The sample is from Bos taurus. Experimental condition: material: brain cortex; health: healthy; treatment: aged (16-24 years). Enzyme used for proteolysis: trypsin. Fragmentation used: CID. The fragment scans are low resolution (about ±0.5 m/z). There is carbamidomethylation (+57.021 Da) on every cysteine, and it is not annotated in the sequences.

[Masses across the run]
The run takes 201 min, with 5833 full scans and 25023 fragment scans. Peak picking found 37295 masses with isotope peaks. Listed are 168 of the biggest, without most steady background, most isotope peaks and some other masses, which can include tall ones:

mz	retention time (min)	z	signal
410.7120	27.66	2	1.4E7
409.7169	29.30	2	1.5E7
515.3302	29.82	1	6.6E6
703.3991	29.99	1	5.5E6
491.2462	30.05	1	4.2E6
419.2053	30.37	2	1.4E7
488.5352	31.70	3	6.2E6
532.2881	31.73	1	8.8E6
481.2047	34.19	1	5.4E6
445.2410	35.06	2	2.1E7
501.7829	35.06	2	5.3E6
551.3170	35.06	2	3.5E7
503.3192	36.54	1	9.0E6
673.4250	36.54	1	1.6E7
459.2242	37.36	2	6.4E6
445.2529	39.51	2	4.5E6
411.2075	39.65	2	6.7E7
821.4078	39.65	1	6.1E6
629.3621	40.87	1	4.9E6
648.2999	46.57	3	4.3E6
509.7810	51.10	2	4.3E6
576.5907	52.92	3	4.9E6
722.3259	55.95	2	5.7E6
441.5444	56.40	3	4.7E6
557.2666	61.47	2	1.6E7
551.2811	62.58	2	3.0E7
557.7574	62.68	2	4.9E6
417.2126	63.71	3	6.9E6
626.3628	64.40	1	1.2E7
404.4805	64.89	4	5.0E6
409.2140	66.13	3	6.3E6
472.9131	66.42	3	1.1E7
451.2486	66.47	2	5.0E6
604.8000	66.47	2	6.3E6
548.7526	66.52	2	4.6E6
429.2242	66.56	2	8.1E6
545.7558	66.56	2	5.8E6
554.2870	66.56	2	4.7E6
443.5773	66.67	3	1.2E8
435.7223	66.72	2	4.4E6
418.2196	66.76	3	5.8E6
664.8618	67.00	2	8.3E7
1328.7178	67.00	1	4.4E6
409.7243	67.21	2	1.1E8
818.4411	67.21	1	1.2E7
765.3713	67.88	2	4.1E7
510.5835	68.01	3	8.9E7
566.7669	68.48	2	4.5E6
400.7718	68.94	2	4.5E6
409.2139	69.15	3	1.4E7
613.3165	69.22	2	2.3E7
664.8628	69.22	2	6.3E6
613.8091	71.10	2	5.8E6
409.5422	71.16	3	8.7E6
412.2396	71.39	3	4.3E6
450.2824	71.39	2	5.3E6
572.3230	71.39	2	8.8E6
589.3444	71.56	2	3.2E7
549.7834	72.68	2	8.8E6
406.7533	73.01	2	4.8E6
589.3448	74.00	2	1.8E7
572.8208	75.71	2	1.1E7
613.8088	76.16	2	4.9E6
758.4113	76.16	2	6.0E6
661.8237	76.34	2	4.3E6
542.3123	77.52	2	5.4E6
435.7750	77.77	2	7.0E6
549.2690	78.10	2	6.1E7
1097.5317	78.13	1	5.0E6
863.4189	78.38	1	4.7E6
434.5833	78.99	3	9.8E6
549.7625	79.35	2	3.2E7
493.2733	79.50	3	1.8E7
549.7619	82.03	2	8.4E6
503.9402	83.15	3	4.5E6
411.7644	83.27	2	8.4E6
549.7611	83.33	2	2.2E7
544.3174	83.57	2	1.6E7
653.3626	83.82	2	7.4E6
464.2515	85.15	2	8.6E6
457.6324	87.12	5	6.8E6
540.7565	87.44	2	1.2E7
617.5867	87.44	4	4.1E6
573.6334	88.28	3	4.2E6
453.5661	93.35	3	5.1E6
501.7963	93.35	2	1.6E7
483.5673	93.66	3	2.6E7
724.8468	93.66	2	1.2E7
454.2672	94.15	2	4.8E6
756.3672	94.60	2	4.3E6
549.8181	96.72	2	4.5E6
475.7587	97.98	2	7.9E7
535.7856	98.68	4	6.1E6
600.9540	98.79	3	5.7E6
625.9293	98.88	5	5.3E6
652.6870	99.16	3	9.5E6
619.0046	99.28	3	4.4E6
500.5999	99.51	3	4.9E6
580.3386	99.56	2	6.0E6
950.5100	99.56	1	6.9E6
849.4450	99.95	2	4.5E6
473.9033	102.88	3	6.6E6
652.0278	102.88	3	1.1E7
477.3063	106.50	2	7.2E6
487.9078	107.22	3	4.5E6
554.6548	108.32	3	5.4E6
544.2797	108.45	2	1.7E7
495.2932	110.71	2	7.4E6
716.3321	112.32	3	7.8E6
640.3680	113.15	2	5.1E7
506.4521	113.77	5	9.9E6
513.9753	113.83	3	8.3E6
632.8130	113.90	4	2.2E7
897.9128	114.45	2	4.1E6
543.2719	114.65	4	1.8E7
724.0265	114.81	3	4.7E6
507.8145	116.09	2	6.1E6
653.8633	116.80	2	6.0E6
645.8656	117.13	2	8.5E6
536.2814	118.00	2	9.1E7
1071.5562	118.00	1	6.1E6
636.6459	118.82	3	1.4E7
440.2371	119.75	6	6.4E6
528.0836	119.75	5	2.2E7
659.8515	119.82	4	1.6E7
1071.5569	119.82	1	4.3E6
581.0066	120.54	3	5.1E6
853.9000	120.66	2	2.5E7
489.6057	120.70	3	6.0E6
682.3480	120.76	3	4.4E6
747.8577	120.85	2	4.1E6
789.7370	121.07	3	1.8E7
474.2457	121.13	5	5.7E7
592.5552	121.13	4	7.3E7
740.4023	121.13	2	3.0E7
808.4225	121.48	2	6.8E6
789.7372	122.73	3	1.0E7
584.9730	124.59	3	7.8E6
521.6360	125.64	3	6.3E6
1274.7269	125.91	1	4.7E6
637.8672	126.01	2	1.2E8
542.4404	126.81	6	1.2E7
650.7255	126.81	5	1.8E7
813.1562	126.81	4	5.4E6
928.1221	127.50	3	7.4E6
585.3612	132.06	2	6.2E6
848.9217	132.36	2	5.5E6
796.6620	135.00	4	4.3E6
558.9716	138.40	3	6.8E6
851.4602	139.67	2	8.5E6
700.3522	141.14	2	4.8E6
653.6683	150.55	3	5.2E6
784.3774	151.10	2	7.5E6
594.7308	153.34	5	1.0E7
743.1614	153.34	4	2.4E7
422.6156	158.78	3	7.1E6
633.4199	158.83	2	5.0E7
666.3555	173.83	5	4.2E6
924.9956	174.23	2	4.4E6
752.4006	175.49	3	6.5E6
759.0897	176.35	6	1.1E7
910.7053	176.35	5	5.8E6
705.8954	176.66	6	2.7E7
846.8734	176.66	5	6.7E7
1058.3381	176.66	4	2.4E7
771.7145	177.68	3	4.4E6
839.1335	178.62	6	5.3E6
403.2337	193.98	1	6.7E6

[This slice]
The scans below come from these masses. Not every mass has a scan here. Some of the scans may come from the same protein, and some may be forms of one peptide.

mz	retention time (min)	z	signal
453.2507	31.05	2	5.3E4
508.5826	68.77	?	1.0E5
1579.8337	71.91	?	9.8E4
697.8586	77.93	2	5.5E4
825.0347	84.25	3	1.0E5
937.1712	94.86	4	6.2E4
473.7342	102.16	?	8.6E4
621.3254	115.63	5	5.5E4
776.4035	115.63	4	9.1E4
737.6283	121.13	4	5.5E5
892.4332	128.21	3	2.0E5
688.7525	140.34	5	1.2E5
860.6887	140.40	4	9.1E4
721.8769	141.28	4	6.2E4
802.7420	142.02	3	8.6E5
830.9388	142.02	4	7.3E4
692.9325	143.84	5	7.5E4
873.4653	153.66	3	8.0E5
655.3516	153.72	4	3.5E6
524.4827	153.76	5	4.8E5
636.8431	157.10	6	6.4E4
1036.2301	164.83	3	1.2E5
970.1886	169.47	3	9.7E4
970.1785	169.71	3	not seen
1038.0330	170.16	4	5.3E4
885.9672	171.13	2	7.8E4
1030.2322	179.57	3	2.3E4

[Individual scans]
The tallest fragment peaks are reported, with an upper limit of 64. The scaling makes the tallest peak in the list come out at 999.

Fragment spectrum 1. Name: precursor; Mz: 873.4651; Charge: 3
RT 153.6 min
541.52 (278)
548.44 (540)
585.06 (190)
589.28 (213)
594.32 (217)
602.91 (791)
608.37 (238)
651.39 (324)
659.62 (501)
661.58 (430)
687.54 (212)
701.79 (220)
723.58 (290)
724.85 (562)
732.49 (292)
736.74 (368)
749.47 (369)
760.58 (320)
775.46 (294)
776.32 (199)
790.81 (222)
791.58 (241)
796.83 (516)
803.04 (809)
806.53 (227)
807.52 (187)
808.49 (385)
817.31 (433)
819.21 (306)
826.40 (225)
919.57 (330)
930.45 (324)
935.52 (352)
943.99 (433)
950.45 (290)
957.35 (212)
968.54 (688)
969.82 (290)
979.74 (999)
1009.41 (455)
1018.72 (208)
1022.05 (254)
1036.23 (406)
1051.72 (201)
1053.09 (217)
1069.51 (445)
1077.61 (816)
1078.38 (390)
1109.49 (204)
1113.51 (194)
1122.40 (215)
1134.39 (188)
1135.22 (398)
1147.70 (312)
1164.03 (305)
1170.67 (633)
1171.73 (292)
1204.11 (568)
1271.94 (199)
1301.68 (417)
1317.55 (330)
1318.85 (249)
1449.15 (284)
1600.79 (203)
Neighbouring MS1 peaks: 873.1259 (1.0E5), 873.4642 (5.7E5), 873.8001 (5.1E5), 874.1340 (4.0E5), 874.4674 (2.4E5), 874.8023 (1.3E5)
Ion assignments:
y5	548.44
y6 +I	661.58
y7 +A	732.49
y9 +VH	968.54
y10 +T	1069.51
y11 +T	1170.67
y12 +M	1301.68
y12++	651.39
y14++ +GL	736.74
y15 +E	1600.79
y18++ +GIV	935.52
y19++ +F	1009.41
y20++ +H	1077.61
y21++ +D	1135.22
y22++ +H	1204.11
y22+++	803.04
b6	749.47
b7 +G	806.53
b8 +I	919.57
b9 +V	1018.72
b10 +E	1147.70
b11++ +G	602.91
b12 +L	1317.55
b12++	659.62
b14++ +MT	775.46
b15++ +T	826.40
b17++ +VH	943.99
b18++ +A	979.74
b19++ +I	1036.23
b21++ +TA	1122.40
y10-H2O	1051.72
b13++ or b20+++	724.85
y11 13C	1171.73
Possible peptides: {"VIHDHFGIVEGLMTTVHAITATQK": 0.99}
Source protein: Glyceraldehyde-3-phosphate dehydrogenase (GAPDH, P10096)

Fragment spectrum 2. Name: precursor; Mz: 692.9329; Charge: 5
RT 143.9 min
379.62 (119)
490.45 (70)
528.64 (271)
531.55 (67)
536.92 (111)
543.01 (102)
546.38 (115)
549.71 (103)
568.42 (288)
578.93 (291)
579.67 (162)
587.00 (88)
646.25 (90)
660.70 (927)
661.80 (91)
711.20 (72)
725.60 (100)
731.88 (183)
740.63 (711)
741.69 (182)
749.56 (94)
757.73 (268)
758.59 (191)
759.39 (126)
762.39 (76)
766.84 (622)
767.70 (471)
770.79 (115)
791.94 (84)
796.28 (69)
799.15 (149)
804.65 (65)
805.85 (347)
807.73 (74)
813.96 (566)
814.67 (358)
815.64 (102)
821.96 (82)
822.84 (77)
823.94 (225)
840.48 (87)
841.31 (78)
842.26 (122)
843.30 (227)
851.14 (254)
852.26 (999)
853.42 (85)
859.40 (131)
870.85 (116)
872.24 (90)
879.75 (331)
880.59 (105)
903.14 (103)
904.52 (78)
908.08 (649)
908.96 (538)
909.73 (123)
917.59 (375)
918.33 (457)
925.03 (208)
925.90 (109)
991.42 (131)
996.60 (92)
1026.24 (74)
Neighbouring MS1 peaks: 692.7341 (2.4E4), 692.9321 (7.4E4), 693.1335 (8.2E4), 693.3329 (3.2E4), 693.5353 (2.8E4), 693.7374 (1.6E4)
Ion assignments:
y10++	578.93
y12++ +CY	740.63
y13++ +F	813.96
y14++ +M	879.75
y15++ +G	908.08
y19+++	762.39
b7	799.15
b14++	823.94
b15++ +G	852.26
b16++ +M	918.33
b17++ +F	991.42
Possible peptides: {"EGSSHN(+0.98)WQHIIDQIGMFCYTGLKPEQVER": 0.40, "EGSSHNWQHIIDQIGMFCYTGLKPEQVER as its M+1 isotope": 0.25, "EGSSHNWQ(+0.98)HIIDQIGMFCYTGLKPEQVER": 0.10, "EGSSHNWQHIIDQ(+0.98)IGMFCYTGLKPEQVER": 0.10}
Source protein: Aspartate aminotransferase, mitochondrial (GOT2, P12344)

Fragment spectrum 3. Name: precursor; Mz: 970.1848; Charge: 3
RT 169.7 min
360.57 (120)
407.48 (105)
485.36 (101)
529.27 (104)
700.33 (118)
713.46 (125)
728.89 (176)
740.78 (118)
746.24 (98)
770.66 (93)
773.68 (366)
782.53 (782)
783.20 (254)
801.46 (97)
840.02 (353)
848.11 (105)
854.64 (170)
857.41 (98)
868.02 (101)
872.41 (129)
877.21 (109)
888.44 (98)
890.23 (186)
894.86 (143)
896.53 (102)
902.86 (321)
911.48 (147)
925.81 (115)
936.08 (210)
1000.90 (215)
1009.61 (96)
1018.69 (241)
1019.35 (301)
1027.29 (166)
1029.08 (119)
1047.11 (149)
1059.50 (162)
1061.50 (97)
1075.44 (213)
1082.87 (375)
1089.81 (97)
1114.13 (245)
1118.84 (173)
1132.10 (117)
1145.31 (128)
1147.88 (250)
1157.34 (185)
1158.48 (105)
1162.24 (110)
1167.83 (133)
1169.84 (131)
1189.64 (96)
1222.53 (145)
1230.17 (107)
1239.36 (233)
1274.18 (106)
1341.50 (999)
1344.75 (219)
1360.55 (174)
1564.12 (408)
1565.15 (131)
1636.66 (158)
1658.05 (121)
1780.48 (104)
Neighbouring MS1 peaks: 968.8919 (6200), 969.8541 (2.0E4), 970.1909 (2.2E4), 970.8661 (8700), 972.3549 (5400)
Ion assignments:
y15	1564.12
y15++	782.53
y16++ +D	840.02
y19++ +EEV	1018.69
y20++ +L	1075.44
y26++	1341.50
y26+++	894.86
b9	872.41
b13	1344.75
y15-H2O++	773.68
y24++ or b25-H2O++	1239.36
y15 13C	1565.15
Possible peptides: {"IIGFGSALLEEVDPNPANFVGAGIIHTR as its M+1 isotope": 0.20, "IIGFGSALLEEVDPNPAN(+0.98)FVGAGIIHTR": 0.15, "IIGFGSALLEEVDPN(+0.98)PANFVGAGIIHTR": 0.15, "none of these": 0.50}
Source protein: AP-2 complex subunit alpha-2 (AP2A2, Q0VCK5), if the peptide is right

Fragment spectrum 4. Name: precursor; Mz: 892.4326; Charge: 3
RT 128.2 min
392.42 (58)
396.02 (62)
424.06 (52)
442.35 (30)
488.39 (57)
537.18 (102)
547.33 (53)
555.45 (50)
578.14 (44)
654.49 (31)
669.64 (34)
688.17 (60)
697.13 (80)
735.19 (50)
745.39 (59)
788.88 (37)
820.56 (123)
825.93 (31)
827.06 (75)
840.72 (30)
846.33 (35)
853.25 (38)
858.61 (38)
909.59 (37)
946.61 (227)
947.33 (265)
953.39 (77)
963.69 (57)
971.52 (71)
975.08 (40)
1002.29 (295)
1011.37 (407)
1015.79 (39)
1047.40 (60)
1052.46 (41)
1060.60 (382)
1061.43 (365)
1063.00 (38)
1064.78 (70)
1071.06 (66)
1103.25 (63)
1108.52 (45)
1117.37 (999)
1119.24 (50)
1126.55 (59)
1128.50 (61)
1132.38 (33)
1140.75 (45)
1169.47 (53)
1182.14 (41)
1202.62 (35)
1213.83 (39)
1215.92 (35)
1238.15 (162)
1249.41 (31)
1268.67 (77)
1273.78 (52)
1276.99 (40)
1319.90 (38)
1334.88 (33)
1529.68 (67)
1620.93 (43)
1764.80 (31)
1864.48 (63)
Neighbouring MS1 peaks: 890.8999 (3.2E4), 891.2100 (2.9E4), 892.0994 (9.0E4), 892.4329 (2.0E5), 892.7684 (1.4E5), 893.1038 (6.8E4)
Ion assignments:
y17++	947.33
y18++ +E	1011.37
y19++ +V	1060.60
y20++ +I	1117.37
y22++ +GI	1202.62
y23++ +A	1238.15
b5	442.35
b7 +IV	654.49
y18-H2O++	1002.29
b6-H2O	537.18
Possible peptides: {"TVAGIIVEPIQSEGGDN(+0.98)HASDDFFR": 0.20, "TVAGIIVEPIQ(+0.98)SEGGDNHASDDFFR": 0.15, "none of these": 0.65}
Positional isomers that this scan does not fully resolve.
Source protein: 4-aminobutyrate aminotransferase, mitochondrial (ABAT, F1MFB7), if the peptide is right

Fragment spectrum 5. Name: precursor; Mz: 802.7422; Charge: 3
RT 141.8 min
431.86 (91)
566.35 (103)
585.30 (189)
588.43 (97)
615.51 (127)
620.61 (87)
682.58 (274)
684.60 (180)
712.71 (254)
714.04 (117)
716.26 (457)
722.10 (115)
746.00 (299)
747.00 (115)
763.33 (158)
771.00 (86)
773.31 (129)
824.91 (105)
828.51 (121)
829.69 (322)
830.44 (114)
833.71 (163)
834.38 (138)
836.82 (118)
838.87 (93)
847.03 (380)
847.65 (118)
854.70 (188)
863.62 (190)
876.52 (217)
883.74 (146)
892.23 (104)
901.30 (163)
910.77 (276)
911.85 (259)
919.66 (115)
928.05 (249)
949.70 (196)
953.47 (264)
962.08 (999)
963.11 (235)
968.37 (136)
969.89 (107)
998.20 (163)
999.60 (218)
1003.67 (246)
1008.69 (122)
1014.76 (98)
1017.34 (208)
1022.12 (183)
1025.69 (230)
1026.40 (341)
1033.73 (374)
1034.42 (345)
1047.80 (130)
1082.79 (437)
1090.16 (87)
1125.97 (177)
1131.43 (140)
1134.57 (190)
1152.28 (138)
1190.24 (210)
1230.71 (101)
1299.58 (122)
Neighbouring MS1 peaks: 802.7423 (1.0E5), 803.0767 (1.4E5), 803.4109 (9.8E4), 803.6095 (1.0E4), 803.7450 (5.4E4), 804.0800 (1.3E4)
Ion assignments: -
Possible peptides: no peptide assigned

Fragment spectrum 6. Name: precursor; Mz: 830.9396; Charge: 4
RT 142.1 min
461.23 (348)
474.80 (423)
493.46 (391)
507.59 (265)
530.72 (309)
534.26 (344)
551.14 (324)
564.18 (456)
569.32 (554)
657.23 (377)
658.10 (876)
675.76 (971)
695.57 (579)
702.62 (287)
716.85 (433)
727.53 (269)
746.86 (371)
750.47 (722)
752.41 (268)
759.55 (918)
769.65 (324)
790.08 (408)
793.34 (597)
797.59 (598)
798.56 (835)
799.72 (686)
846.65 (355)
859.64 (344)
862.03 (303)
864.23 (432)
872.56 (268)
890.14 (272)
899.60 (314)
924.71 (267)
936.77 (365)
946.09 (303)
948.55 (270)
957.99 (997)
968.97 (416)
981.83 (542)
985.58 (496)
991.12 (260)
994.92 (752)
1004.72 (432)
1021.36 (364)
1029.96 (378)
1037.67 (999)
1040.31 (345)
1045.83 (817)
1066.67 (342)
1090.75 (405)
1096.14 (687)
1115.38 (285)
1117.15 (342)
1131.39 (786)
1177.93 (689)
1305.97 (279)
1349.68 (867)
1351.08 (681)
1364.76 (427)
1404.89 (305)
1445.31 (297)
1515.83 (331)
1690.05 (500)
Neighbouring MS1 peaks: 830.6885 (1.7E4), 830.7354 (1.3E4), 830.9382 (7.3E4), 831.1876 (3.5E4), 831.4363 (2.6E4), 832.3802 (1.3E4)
Ion assignments:
y8	1066.67
y11 +PDA	1349.68
y18++	1045.83
y19++ +T	1096.14
b16++	759.55
b18++ +IL	872.56
b5-H2O	507.59
y5 or b7	695.57
Possible peptides: {"IPADQGIAGHVATTGQILN(+0.98)IPDAYAHPLFYR": 0.30, "IPADQGIAGHVATTGQ(+0.98)ILNIPDAYAHPLFYR": 0.05, "none of these": 0.65}
Positional isomers that this scan does not fully resolve.
Source protein: cGMP-dependent 3',5'-cyclic phosphodiesterase (PDE2A, P14099), if the peptide is right

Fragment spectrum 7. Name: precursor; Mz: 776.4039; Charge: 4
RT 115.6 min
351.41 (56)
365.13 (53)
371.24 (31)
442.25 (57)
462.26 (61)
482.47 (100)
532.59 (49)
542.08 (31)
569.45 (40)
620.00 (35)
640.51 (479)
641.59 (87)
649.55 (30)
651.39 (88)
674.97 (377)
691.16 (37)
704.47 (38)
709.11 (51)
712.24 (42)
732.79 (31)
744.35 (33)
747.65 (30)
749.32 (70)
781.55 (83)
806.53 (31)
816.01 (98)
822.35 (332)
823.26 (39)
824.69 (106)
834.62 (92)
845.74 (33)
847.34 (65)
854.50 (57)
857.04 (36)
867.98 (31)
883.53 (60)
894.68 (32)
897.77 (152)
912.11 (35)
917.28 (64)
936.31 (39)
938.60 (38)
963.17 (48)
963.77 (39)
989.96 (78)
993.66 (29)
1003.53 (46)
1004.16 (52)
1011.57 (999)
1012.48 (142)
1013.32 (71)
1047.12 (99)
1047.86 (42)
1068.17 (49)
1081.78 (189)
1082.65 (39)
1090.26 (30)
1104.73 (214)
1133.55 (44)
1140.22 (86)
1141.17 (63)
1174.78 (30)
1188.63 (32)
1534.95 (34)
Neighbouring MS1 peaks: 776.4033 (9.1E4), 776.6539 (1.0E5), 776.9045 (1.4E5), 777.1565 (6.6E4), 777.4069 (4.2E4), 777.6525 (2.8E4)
Ion assignments:
y12++	709.11
y15++ +FVM	897.77
y16++ +M	963.17
y17++ +P	1011.57
y17+++	674.97
y18++ +A	1047.12
y19++ +D	1104.73
y20++ +A	1140.22
b4	482.47
b5 +S	569.45
b6 +A	640.51
b8 +PS	824.69
b11 +ADA	1081.78
b3-H2O	351.41
b8-H2O	806.53
b10-NH3	993.66
b6 13C	641.59
b11 13C	1082.65
Possible peptides: {"RVIISAPSADAPMFVMGVNHEKYNNTLK": 0.90}
Source protein: Glyceraldehyde-3-phosphate dehydrogenase (GAPDH, P10096)

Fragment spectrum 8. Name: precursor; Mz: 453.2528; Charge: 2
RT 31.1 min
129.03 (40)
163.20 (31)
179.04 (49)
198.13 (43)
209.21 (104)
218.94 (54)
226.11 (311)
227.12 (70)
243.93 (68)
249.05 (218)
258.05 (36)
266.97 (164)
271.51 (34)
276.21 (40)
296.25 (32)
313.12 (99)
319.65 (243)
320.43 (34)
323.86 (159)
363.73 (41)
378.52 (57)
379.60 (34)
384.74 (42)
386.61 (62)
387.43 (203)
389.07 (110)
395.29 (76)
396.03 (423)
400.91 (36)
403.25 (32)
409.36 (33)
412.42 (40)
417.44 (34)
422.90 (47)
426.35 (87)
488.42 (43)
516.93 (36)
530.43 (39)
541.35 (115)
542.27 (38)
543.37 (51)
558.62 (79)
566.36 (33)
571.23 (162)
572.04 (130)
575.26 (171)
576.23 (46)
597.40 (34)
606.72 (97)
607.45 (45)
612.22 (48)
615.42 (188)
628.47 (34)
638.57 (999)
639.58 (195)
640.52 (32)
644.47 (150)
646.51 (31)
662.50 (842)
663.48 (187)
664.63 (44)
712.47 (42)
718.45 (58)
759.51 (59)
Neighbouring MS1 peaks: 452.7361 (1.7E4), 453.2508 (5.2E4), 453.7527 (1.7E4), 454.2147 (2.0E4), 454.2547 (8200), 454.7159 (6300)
Ion assignments:
y2 +EK	276.21
y3 +L	389.07
y5 +SV	575.26
y6 +S	662.50
y7++ +K	396.03
b2 +DK	243.93
y1-H2O	129.03
y2-H2O	258.05
b2-H2O	226.11
b3-H2O	313.12
b6-H2O	612.22
y5 13C	576.23
y6 13C	663.48
Possible peptides: {"DKSSVLEK": 0.99}
Source protein: Protein HP-20 homolog (Q2KIT0)

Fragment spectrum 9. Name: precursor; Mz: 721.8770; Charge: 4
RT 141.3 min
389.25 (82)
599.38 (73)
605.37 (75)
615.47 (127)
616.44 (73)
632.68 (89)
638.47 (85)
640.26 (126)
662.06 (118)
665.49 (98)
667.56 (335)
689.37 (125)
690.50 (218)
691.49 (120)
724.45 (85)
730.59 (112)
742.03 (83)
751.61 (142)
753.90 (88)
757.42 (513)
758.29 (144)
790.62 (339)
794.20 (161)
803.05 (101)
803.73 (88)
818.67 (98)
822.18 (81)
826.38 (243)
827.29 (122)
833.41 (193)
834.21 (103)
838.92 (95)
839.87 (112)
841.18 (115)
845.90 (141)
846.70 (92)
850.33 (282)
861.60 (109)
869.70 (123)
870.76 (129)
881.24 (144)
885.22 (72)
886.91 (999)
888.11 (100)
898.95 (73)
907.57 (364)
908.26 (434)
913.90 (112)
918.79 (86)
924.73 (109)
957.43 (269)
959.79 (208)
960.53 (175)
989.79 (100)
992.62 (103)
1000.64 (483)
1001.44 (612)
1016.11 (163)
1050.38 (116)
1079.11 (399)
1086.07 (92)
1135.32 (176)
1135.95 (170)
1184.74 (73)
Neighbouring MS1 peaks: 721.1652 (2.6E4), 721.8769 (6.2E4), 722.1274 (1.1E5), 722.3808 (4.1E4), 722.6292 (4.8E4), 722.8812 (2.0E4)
Ion assignments:
y5	615.47
y14++	850.33
y15++ +D	907.57
y15+++	605.37
y17++ +SV	1000.64
y17+++	667.56
y18++ +V	1050.38
y20++ +LG	1135.32
y20+++	757.42
y21++ +V	1184.74
y22+++ +E	833.41
y23+++ +C	886.91
y24+++ +N	924.73
b20++	1135.95
Possible peptides: {"LNCEVLGVSVDSQFTHLAWINTPRK": 0.99}
Source protein: Peroxiredoxin-2 (PRDX2, Q9BGI3)

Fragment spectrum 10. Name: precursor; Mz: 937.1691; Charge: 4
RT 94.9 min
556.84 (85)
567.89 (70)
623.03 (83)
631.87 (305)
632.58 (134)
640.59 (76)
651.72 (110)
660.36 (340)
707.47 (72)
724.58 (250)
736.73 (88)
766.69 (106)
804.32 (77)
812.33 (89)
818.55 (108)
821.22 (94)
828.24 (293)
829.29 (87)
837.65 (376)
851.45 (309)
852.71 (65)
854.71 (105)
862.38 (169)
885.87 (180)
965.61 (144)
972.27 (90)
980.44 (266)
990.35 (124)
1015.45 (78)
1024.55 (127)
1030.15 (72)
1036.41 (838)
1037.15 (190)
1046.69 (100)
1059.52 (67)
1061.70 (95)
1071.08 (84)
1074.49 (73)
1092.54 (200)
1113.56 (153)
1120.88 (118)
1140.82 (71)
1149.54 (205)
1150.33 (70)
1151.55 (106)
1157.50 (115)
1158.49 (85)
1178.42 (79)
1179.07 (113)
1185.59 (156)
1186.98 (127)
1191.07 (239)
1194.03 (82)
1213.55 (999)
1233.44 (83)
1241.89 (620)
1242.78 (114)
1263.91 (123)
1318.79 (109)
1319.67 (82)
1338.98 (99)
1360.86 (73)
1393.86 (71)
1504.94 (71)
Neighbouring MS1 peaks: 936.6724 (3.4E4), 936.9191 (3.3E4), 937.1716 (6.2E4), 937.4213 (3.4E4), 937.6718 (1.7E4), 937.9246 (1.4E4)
Ion assignments:
y7	851.45
y8 +E	980.44
y11++ +PGQ	631.87
y12++ +G	660.36
y13++ +Q	724.58
y15++ +PE	837.65
y21++	1194.03
y23++ +CM	1338.98
y27+++	1030.15
y31+++	1186.98
b14++	818.55
b18++	1036.41
b20++ +PE	1149.54
b21++ +Q	1213.55
b22++ +G	1241.89
b26+++	965.61
b29+++ +DSN	1071.08
b31+++ +CV	1157.50
b32+++ +T	1191.07
Possible peptides: {"ADDKVQPGEQCMYILHAN(+0.98)PEQGPGQEDSNCVTR as its M+1 isotope": 0.65, "ADDKVQ(+0.98)PGEQCMYILHANPEQGPGQEDSNCVTR as its M+1 isotope": 0.15, "ADDKVQPGEQ(+0.98)CMYILHANPEQGPGQEDSNCVTR as its M+1 isotope": 0.05, "none of these": 0.15}
Source protein: ferroxidase (CP, A0A3Q1NJB1)

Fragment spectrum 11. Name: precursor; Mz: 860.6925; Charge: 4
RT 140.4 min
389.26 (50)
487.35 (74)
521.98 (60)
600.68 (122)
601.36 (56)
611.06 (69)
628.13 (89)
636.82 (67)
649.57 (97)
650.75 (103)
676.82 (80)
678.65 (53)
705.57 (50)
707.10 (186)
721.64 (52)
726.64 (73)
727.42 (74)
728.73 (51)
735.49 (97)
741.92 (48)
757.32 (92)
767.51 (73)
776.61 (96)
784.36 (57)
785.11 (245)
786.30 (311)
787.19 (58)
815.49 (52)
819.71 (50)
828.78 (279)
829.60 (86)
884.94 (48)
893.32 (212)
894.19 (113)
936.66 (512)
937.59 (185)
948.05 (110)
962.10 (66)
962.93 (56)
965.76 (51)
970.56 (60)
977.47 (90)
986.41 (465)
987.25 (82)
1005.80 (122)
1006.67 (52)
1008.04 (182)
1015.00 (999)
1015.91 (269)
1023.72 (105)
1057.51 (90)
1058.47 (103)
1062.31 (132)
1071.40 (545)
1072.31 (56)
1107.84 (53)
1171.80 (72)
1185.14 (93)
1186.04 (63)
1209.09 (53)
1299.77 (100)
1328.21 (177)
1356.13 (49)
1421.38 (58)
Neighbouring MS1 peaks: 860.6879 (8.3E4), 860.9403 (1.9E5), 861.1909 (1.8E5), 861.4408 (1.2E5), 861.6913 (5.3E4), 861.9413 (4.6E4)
Ion assignments:
y4	487.35
y6 +WI	786.30
y8 +LA	970.56
y15++	893.32
y16++ +S	936.66
y17++ +V	986.41
y18++ +G	1015.00
y18+++	676.82
y21++ +EVL	1185.14
y26+++	1008.04
b11	1299.77
b11++	650.75
b12++ +L	707.10
b13++ +G	735.49
b14++ +V	785.11
b15++ +S	828.78
y19-H2O++	1062.31
b10++ or y5	600.68
y19++ or b9	1071.40
y6 13C	787.19
Possible peptides: {"AAEFHKLNCEVLGVSVDSQFTHLAWINTPR": 0.90}
Source protein: Peroxiredoxin-2 (PRDX2, Q9BGI3)

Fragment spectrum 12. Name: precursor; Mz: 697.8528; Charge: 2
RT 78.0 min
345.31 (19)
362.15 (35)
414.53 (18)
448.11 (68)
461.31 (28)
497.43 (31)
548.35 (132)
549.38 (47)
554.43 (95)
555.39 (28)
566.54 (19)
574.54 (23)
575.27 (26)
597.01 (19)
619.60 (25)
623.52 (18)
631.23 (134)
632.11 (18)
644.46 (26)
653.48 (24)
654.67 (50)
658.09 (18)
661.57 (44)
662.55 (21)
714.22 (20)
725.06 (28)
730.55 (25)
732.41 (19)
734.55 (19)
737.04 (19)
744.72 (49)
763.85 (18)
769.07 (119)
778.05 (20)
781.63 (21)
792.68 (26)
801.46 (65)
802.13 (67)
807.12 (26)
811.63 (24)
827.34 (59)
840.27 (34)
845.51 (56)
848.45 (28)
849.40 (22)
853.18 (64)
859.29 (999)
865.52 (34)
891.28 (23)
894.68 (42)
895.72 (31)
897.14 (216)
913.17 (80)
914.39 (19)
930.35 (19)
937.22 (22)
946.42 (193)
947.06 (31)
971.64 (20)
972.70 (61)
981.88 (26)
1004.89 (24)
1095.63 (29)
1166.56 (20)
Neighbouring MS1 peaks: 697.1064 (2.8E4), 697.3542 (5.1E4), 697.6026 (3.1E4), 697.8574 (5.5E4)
Ion assignments: -
Possible peptides: unknown

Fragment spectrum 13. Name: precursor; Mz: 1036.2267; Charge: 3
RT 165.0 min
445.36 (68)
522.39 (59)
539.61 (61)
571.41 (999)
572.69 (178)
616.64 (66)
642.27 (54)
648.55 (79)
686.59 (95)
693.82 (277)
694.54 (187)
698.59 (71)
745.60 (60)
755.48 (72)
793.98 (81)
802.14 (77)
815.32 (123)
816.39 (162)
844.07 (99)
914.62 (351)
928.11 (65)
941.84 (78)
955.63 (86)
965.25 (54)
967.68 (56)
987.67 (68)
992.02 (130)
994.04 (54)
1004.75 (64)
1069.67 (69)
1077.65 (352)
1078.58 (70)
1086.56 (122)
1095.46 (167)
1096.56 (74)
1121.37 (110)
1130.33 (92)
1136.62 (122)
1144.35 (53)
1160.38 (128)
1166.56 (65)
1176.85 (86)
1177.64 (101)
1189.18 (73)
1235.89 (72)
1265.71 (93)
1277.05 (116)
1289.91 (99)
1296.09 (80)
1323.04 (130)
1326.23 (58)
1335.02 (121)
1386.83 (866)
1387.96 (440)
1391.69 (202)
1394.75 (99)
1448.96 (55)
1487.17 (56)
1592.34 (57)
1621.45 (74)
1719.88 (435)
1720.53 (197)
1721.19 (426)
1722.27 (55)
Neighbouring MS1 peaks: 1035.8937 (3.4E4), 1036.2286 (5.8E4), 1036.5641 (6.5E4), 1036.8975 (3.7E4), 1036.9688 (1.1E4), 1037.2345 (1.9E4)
Ion assignments:
y5	571.41
y6 +D	686.59
y7 +E	815.32
y8 +V	914.62
y9 +Y	1077.65
y9++	539.61
y10 +V	1176.85
y11 +L	1289.91
y12 +P	1386.83
y12++	693.82
y19++	1095.46
y22++ +ESF	1277.05
y23++ +D	1335.02
y24++ +L	1391.69
y24+++	928.11
b15	1721.19
y20-H2O++	1160.38
y9 13C	1078.58
y12 13C	1387.96
b15 13C	1722.27
Possible peptides: {"IVLLDESFHPLN(+0.98)ELVPLVYVEDPKGNR": 0.50, "IVLLDESFHPLNELVPLVYVEDPKGNR as its M+1 isotope": 0.20, "none of these": 0.30}
Source protein: Alpha-2-macroglobulin (A2M, Q7SIH1), if the peptide is right

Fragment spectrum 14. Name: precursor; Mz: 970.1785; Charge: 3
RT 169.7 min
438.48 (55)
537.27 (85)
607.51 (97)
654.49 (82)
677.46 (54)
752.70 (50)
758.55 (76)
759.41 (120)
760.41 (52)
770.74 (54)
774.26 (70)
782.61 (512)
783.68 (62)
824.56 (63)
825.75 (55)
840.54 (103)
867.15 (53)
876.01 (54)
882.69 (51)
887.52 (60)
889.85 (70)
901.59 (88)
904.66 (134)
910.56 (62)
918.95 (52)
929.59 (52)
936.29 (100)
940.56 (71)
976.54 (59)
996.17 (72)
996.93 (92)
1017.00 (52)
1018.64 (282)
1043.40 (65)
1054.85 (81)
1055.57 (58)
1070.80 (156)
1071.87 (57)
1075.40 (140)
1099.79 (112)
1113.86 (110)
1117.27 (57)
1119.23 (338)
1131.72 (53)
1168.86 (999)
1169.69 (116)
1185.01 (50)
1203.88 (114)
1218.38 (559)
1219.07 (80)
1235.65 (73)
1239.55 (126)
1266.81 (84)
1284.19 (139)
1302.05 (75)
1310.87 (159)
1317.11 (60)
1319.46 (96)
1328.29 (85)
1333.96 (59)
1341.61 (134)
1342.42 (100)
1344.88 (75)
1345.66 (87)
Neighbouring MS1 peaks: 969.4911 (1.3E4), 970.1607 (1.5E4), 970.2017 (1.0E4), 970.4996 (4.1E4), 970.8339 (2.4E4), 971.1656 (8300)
Ion assignments:
y8	824.56
y10 +FV	1070.80
y13++ +PAN(+0.98)	677.46
y15++ +PN	782.61
y16++ +D	840.54
y20++	1075.40
y26++	1341.61
b8	759.41
b13	1344.88
b26++	1317.11
b8 13C	760.41
y10 13C	1071.87
Possible peptides: {"IIGFGSALLEEVDPNPAN(+0.98)FVGAGIIHTR": 0.70, "IIGFGSALLEEVDPN(+0.98)PANFVGAGIIHTR": 0.10, "none of these": 0.20}
Positional isomers that this scan does not fully resolve.
Source protein: AP-2 complex subunit alpha-2 (AP2A2, Q0VCK5), if the peptide is right

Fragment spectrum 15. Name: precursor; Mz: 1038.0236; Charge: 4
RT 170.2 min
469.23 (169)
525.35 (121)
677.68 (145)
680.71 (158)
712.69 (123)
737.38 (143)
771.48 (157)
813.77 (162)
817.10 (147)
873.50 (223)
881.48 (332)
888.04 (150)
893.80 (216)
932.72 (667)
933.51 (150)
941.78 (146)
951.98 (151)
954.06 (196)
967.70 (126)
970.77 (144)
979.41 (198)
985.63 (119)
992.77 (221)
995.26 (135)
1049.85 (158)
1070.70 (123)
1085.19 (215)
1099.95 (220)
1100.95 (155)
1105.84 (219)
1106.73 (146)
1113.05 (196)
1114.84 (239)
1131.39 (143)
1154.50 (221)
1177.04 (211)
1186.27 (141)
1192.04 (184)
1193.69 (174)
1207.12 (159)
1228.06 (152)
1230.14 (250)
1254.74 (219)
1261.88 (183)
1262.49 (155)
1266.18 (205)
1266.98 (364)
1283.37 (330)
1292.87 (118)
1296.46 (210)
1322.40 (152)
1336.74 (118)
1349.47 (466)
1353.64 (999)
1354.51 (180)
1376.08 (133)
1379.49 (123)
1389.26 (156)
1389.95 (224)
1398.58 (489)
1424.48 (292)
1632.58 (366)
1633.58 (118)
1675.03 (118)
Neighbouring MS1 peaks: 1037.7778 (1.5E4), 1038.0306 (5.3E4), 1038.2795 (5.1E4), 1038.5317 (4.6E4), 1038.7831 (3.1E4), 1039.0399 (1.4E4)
Ion assignments:
y4	469.23
y12	1353.64
y20++	1099.95
y23++ +PDL	1262.49
y36+++	1322.40
b12	1296.46
b15++ +TDN	813.77
b19++	1049.85
b24++	1292.87
b25++ +L	1349.47
b26++ +V	1398.58
y12 13C	1354.51
Possible peptides: {"ALNEFHLGTVLTTDNPDLFIN(+0.98)SIGLVSPVEEDNNPQPK": 0.50, "ALNEFHLGTVLTTDNPDLFINSIGLVSPVEEDNNPQPK as its M+1 isotope": 0.15, "ALNEFHLGTVLTTDN(+0.98)PDLFINSIGLVSPVEEDNNPQPK": 0.05, "none of these": 0.30}
Source protein: Prenylcysteine oxidase 1 (PCYOX1, F1N2K1), if the peptide is right

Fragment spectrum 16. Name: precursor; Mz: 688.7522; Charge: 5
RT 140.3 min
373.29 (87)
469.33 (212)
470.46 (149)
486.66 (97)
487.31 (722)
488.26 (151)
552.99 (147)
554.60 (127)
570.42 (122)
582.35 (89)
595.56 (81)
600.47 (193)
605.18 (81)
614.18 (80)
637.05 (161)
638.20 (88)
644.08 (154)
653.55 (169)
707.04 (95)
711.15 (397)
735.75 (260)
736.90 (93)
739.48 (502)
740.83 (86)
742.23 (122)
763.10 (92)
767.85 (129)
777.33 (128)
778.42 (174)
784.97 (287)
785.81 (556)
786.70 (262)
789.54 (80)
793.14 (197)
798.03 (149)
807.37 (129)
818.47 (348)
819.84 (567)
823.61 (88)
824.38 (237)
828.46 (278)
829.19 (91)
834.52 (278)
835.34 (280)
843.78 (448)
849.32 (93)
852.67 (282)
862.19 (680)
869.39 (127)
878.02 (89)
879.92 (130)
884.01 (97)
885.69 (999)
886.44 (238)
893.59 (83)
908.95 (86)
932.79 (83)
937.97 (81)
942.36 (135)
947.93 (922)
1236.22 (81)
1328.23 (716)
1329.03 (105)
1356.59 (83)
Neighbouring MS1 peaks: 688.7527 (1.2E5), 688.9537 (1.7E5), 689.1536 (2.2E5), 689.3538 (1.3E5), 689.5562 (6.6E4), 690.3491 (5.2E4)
Same neutral mass as scan 11, in a different charge state and at about the same time. The peaks in common include that scan's b12++, b13++, b15++ and y4.
Ion assignments:
y3 +TPR	373.29
y4 +N	487.31
y5 +I	600.47
y9++	554.60
y10++ +T	605.18
b12++	707.04
b13++ +G	735.75
b15++ +VS	828.46
b15+++	552.99
b16++ +V	878.02
b22+++	824.38
b23+++ +L	862.19
b24+++ +A	885.69
b25+++ +W	947.93
y4-H2O	469.33
y5-H2O	582.35
y14++ or y22+++	843.78
y4 13C	488.26
Possible peptides: {"AAEFHKLNCEVLGVSVDSQFTHLAWINTPR": 0.99}
Source protein: Peroxiredoxin-2 (PRDX2, Q9BGI3)

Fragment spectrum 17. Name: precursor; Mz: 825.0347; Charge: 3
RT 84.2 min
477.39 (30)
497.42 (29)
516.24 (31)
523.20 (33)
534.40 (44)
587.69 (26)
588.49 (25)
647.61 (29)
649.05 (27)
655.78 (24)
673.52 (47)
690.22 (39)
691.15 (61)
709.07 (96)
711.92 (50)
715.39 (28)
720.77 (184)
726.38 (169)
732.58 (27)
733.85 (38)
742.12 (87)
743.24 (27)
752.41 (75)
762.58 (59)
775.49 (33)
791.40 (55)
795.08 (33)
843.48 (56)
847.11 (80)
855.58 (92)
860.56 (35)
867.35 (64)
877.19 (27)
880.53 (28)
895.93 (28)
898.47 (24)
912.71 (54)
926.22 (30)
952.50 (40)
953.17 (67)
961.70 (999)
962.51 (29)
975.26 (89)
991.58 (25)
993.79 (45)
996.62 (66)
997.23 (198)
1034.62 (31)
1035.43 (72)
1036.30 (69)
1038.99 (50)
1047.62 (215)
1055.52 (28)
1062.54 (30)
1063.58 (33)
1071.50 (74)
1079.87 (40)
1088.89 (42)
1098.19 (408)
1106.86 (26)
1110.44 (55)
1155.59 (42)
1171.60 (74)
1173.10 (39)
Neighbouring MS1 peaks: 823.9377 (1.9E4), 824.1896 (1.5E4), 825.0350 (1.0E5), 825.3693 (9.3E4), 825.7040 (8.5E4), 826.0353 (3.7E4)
Ion assignments:
y4	477.39
y6 +FQ	752.41
y7 +D	867.35
y9 +NE	1110.44
y12++ +DKE	742.12
y14++ +QV	855.58
y16++ +PD	961.70
y17++ +A	997.23
y18++ +T	1047.62
y19++ +T	1098.19
b9	991.58
y19-H2O+++	726.38
Possible peptides: {"MFTTAPDQVDKENEDFQESNK": 0.99}
Source protein: ferroxidase (CP, A0A3Q1NJB1)

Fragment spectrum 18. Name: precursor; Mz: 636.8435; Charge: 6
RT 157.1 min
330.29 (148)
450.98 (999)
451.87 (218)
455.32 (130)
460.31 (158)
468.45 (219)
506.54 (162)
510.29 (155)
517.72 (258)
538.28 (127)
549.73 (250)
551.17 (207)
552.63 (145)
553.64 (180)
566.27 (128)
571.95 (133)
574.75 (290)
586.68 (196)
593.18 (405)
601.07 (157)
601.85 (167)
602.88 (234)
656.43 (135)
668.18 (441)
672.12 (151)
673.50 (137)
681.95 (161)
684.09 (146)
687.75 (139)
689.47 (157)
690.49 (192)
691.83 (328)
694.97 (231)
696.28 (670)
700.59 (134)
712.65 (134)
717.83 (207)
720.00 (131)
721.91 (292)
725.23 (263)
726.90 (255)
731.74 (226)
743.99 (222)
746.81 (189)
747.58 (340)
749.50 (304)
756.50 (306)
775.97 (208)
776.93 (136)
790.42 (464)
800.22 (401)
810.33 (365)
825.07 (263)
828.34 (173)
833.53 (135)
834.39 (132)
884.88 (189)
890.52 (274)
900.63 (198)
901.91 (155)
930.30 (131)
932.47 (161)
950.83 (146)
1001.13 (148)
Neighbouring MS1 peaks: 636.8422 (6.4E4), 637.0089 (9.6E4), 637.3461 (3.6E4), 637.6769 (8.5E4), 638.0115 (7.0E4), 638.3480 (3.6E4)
Ion assignments: -
Possible peptides: unknown

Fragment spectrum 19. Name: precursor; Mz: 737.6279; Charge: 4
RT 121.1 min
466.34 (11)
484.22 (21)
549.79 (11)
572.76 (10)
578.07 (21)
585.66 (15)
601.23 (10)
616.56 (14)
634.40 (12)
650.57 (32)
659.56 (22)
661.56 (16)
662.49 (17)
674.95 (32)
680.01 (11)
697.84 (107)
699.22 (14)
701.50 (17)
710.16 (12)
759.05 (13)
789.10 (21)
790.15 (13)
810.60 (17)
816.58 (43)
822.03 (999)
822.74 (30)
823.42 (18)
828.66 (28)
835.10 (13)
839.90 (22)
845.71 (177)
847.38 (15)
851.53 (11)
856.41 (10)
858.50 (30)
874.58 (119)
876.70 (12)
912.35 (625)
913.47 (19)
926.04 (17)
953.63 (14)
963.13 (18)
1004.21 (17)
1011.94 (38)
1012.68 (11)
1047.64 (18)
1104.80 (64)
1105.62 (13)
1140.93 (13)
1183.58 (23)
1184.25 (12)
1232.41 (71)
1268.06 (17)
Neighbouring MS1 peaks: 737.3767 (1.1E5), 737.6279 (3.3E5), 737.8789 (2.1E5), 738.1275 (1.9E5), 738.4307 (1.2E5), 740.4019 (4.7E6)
Ion assignments:
y17++	1011.94
y22++	1232.41
y22+++	822.03
y23+++ +A	845.71
y25+++ +IS	912.35
b5	484.22
Possible peptides: {"VIISAPSADAPMFVMGVNHEKYNN(+0.98)TLK": 0.25, "VIISAPSADAPMFVMGVNHEKYN(+0.98)NTLK": 0.20, "VIISAPSADAPMFVMGVN(+0.98)HEKYNNTLK": 0.20, "VIISAPSADAPMFVMGVNHEKYNNTLK as its M+1 isotope": 0.10, "none of these": 0.25}
Source protein: Glyceraldehyde-3-phosphate dehydrogenase (GAPDH, P10096), if the peptide is right

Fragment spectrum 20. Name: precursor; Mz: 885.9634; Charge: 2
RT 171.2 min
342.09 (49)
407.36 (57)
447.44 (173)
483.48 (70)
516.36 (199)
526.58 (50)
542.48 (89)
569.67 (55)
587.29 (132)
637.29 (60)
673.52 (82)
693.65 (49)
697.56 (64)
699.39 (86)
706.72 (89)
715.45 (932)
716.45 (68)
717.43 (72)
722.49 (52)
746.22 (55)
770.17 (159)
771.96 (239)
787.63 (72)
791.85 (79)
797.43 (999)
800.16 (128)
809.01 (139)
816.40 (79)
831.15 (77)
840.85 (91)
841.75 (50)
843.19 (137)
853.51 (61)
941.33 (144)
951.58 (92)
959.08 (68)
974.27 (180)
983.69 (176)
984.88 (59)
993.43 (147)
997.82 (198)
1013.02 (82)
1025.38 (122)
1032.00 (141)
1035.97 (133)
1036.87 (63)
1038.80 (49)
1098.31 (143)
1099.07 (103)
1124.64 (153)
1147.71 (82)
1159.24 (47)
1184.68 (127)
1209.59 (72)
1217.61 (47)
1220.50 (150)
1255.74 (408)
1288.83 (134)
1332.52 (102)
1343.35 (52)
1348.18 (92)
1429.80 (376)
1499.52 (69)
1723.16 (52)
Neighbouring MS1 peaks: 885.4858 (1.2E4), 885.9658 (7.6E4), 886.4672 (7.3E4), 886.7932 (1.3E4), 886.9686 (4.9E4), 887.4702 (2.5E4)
Ion assignments:
y4	516.36
y5 +A	587.29
y7 +PI	797.43
y8 +W	983.69
y11 +SFD	1332.52
y12 +P	1429.80
y12++	715.45
y13++ +I	771.96
b3 +IDI	342.09
b5 +PS	526.58
b6 +F	673.52
b8 +DW	974.27
b10 +PI	1184.68
b11 +A	1255.74
y8 13C	984.88
Possible peptides: {"IDIPSFDWPIAPFPR": 0.99}
Source protein: 4-aminobutyrate aminotransferase, mitochondrial (ABAT, F1MFB7)

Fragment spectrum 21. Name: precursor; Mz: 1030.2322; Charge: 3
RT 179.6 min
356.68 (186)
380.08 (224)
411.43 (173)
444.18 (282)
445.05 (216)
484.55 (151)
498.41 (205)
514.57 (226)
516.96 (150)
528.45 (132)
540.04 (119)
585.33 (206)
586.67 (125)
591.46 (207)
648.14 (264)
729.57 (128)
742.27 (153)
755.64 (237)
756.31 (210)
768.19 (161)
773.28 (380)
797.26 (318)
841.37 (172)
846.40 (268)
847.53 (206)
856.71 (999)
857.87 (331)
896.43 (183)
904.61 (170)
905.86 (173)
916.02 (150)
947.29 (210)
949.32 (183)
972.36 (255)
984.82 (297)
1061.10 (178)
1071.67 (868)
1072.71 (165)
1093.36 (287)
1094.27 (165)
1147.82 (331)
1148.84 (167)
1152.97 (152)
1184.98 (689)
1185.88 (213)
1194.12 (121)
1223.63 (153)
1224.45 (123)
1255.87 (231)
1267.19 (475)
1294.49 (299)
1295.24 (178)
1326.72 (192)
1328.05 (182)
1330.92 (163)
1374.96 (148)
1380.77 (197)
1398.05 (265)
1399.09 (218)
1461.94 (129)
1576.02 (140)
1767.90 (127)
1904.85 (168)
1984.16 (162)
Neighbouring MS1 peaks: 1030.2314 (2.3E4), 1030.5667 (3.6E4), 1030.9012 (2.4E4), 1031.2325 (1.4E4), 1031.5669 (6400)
Ion assignments:
y4	514.57
y5 +A	585.33
y7 +AV	755.64
y8 +T	856.71
y9 +K	984.82
y10 +S	1071.67
y11 +I	1184.98
y12 +A	1255.87
y14 +AA	1398.05
y22++	1093.36
y22+++	729.57
y24++ +FL	1223.63
y25++ +S	1267.19
y28+++ +QAL	949.32
b4	444.18
b8	904.61
b9++ +K	516.96
b10 +D	1147.82
b11++ +F	648.14
b15++	797.26
b13-NH3	1461.94
b27-H2O++	1328.05
y8 13C	857.87
y10 13C	1072.71
b10 13C	1148.84
y11 13C	1185.88
y14 13C	1399.09
Possible peptides: {"(+42.01)-SDQALSFLKDFLAGGVAAAISKTAVAPIER": 0.99}
Source protein: ADP/ATP translocase 1 (SLC25A4, P02722)

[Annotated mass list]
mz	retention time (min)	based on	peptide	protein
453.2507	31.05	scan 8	DKSSVLEK	Protein HP-20 homolog (Q2KIT0)
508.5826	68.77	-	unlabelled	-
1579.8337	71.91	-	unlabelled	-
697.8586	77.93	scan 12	unlabelled	-
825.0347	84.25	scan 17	MFTTAPDQVDKENEDFQESNK	ferroxidase (A0A3Q1NJB1)
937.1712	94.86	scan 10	ADDKVQPGEQCMYILHAN(+0.98)PEQGPGQEDSNCVTR as its M+1 isotope (uncertain)	ferroxidase (A0A3Q1NJB1)
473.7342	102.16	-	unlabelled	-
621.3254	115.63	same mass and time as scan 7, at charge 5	RVIISAPSADAPMFVMGVNHEKYNNTLK	GAPDH
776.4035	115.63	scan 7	RVIISAPSADAPMFVMGVNHEKYNNTLK	GAPDH
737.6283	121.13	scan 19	VIISAPSADAPMFVMGVNHEKYNN(+0.98)TLK (only a guess)	GAPDH, if the peptide is right
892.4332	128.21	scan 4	TVAGIIVEPIQSEGGDN(+0.98)HASDDFFR (only a guess)	ABAT, if the peptide is right
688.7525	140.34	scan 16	AAEFHKLNCEVLGVSVDSQFTHLAWINTPR	PRDX2
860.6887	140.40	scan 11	AAEFHKLNCEVLGVSVDSQFTHLAWINTPR	PRDX2
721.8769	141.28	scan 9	LNCEVLGVSVDSQFTHLAWINTPRK	PRDX2
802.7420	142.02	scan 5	unlabelled	-
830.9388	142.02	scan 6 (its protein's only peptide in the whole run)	IPADQGIAGHVATTGQILN(+0.98)IPDAYAHPLFYR (only a guess)	PDE2A, if the peptide is right (rests on one peptide)
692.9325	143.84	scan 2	EGSSHN(+0.98)WQHIIDQIGMFCYTGLKPEQVER (modification uncertain)	GOT2
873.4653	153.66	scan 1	VIHDHFGIVEGLMTTVHAITATQK	GAPDH
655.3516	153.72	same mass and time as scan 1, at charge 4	VIHDHFGIVEGLMTTVHAITATQK	GAPDH
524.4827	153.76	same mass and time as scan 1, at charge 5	VIHDHFGIVEGLMTTVHAITATQK	GAPDH
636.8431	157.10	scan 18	unlabelled	-
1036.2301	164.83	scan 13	IVLLDESFHPLN(+0.98)ELVPLVYVEDPKGNR (uncertain)	A2M, if the peptide is right
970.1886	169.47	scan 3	IIGFGSALLEEVDPNPANFVGAGIIHTR as its M+1 isotope (only a guess)	AP2A2, if the peptide is right
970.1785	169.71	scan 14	IIGFGSALLEEVDPNPAN(+0.98)FVGAGIIHTR (uncertain)	AP2A2, if the peptide is right
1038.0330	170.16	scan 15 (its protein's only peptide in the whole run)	ALNEFHLGTVLTTDNPDLFIN(+0.98)SIGLVSPVEEDNNPQPK (uncertain)	PCYOX1, if the peptide is right (rests on one peptide)
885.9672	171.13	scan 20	IDIPSFDWPIAPFPR	ABAT
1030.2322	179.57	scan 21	(+42.01)-SDQALSFLKDFLAGGVAAAISKTAVAPIER	SLC25A4

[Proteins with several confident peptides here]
- Scans 1 and 7: 2 peptides of Glyceraldehyde-3-phosphate dehydrogenase (GAPDH, P10096). These scans cover residues 116-143 and 161-184 of its 333 residues. Scan 19 may belong here too.
- Scans 9, 11 and 16: 2 peptides of Peroxiredoxin-2 (PRDX2, Q9BGI3). These scans cover residues 63-93 of its 199 residues.
- Scans 10 and 17: 2 peptides of ferroxidase (CP, A0A3Q1NJB1). These scans cover residues 145-177 and 594-614 of its 1060 residues.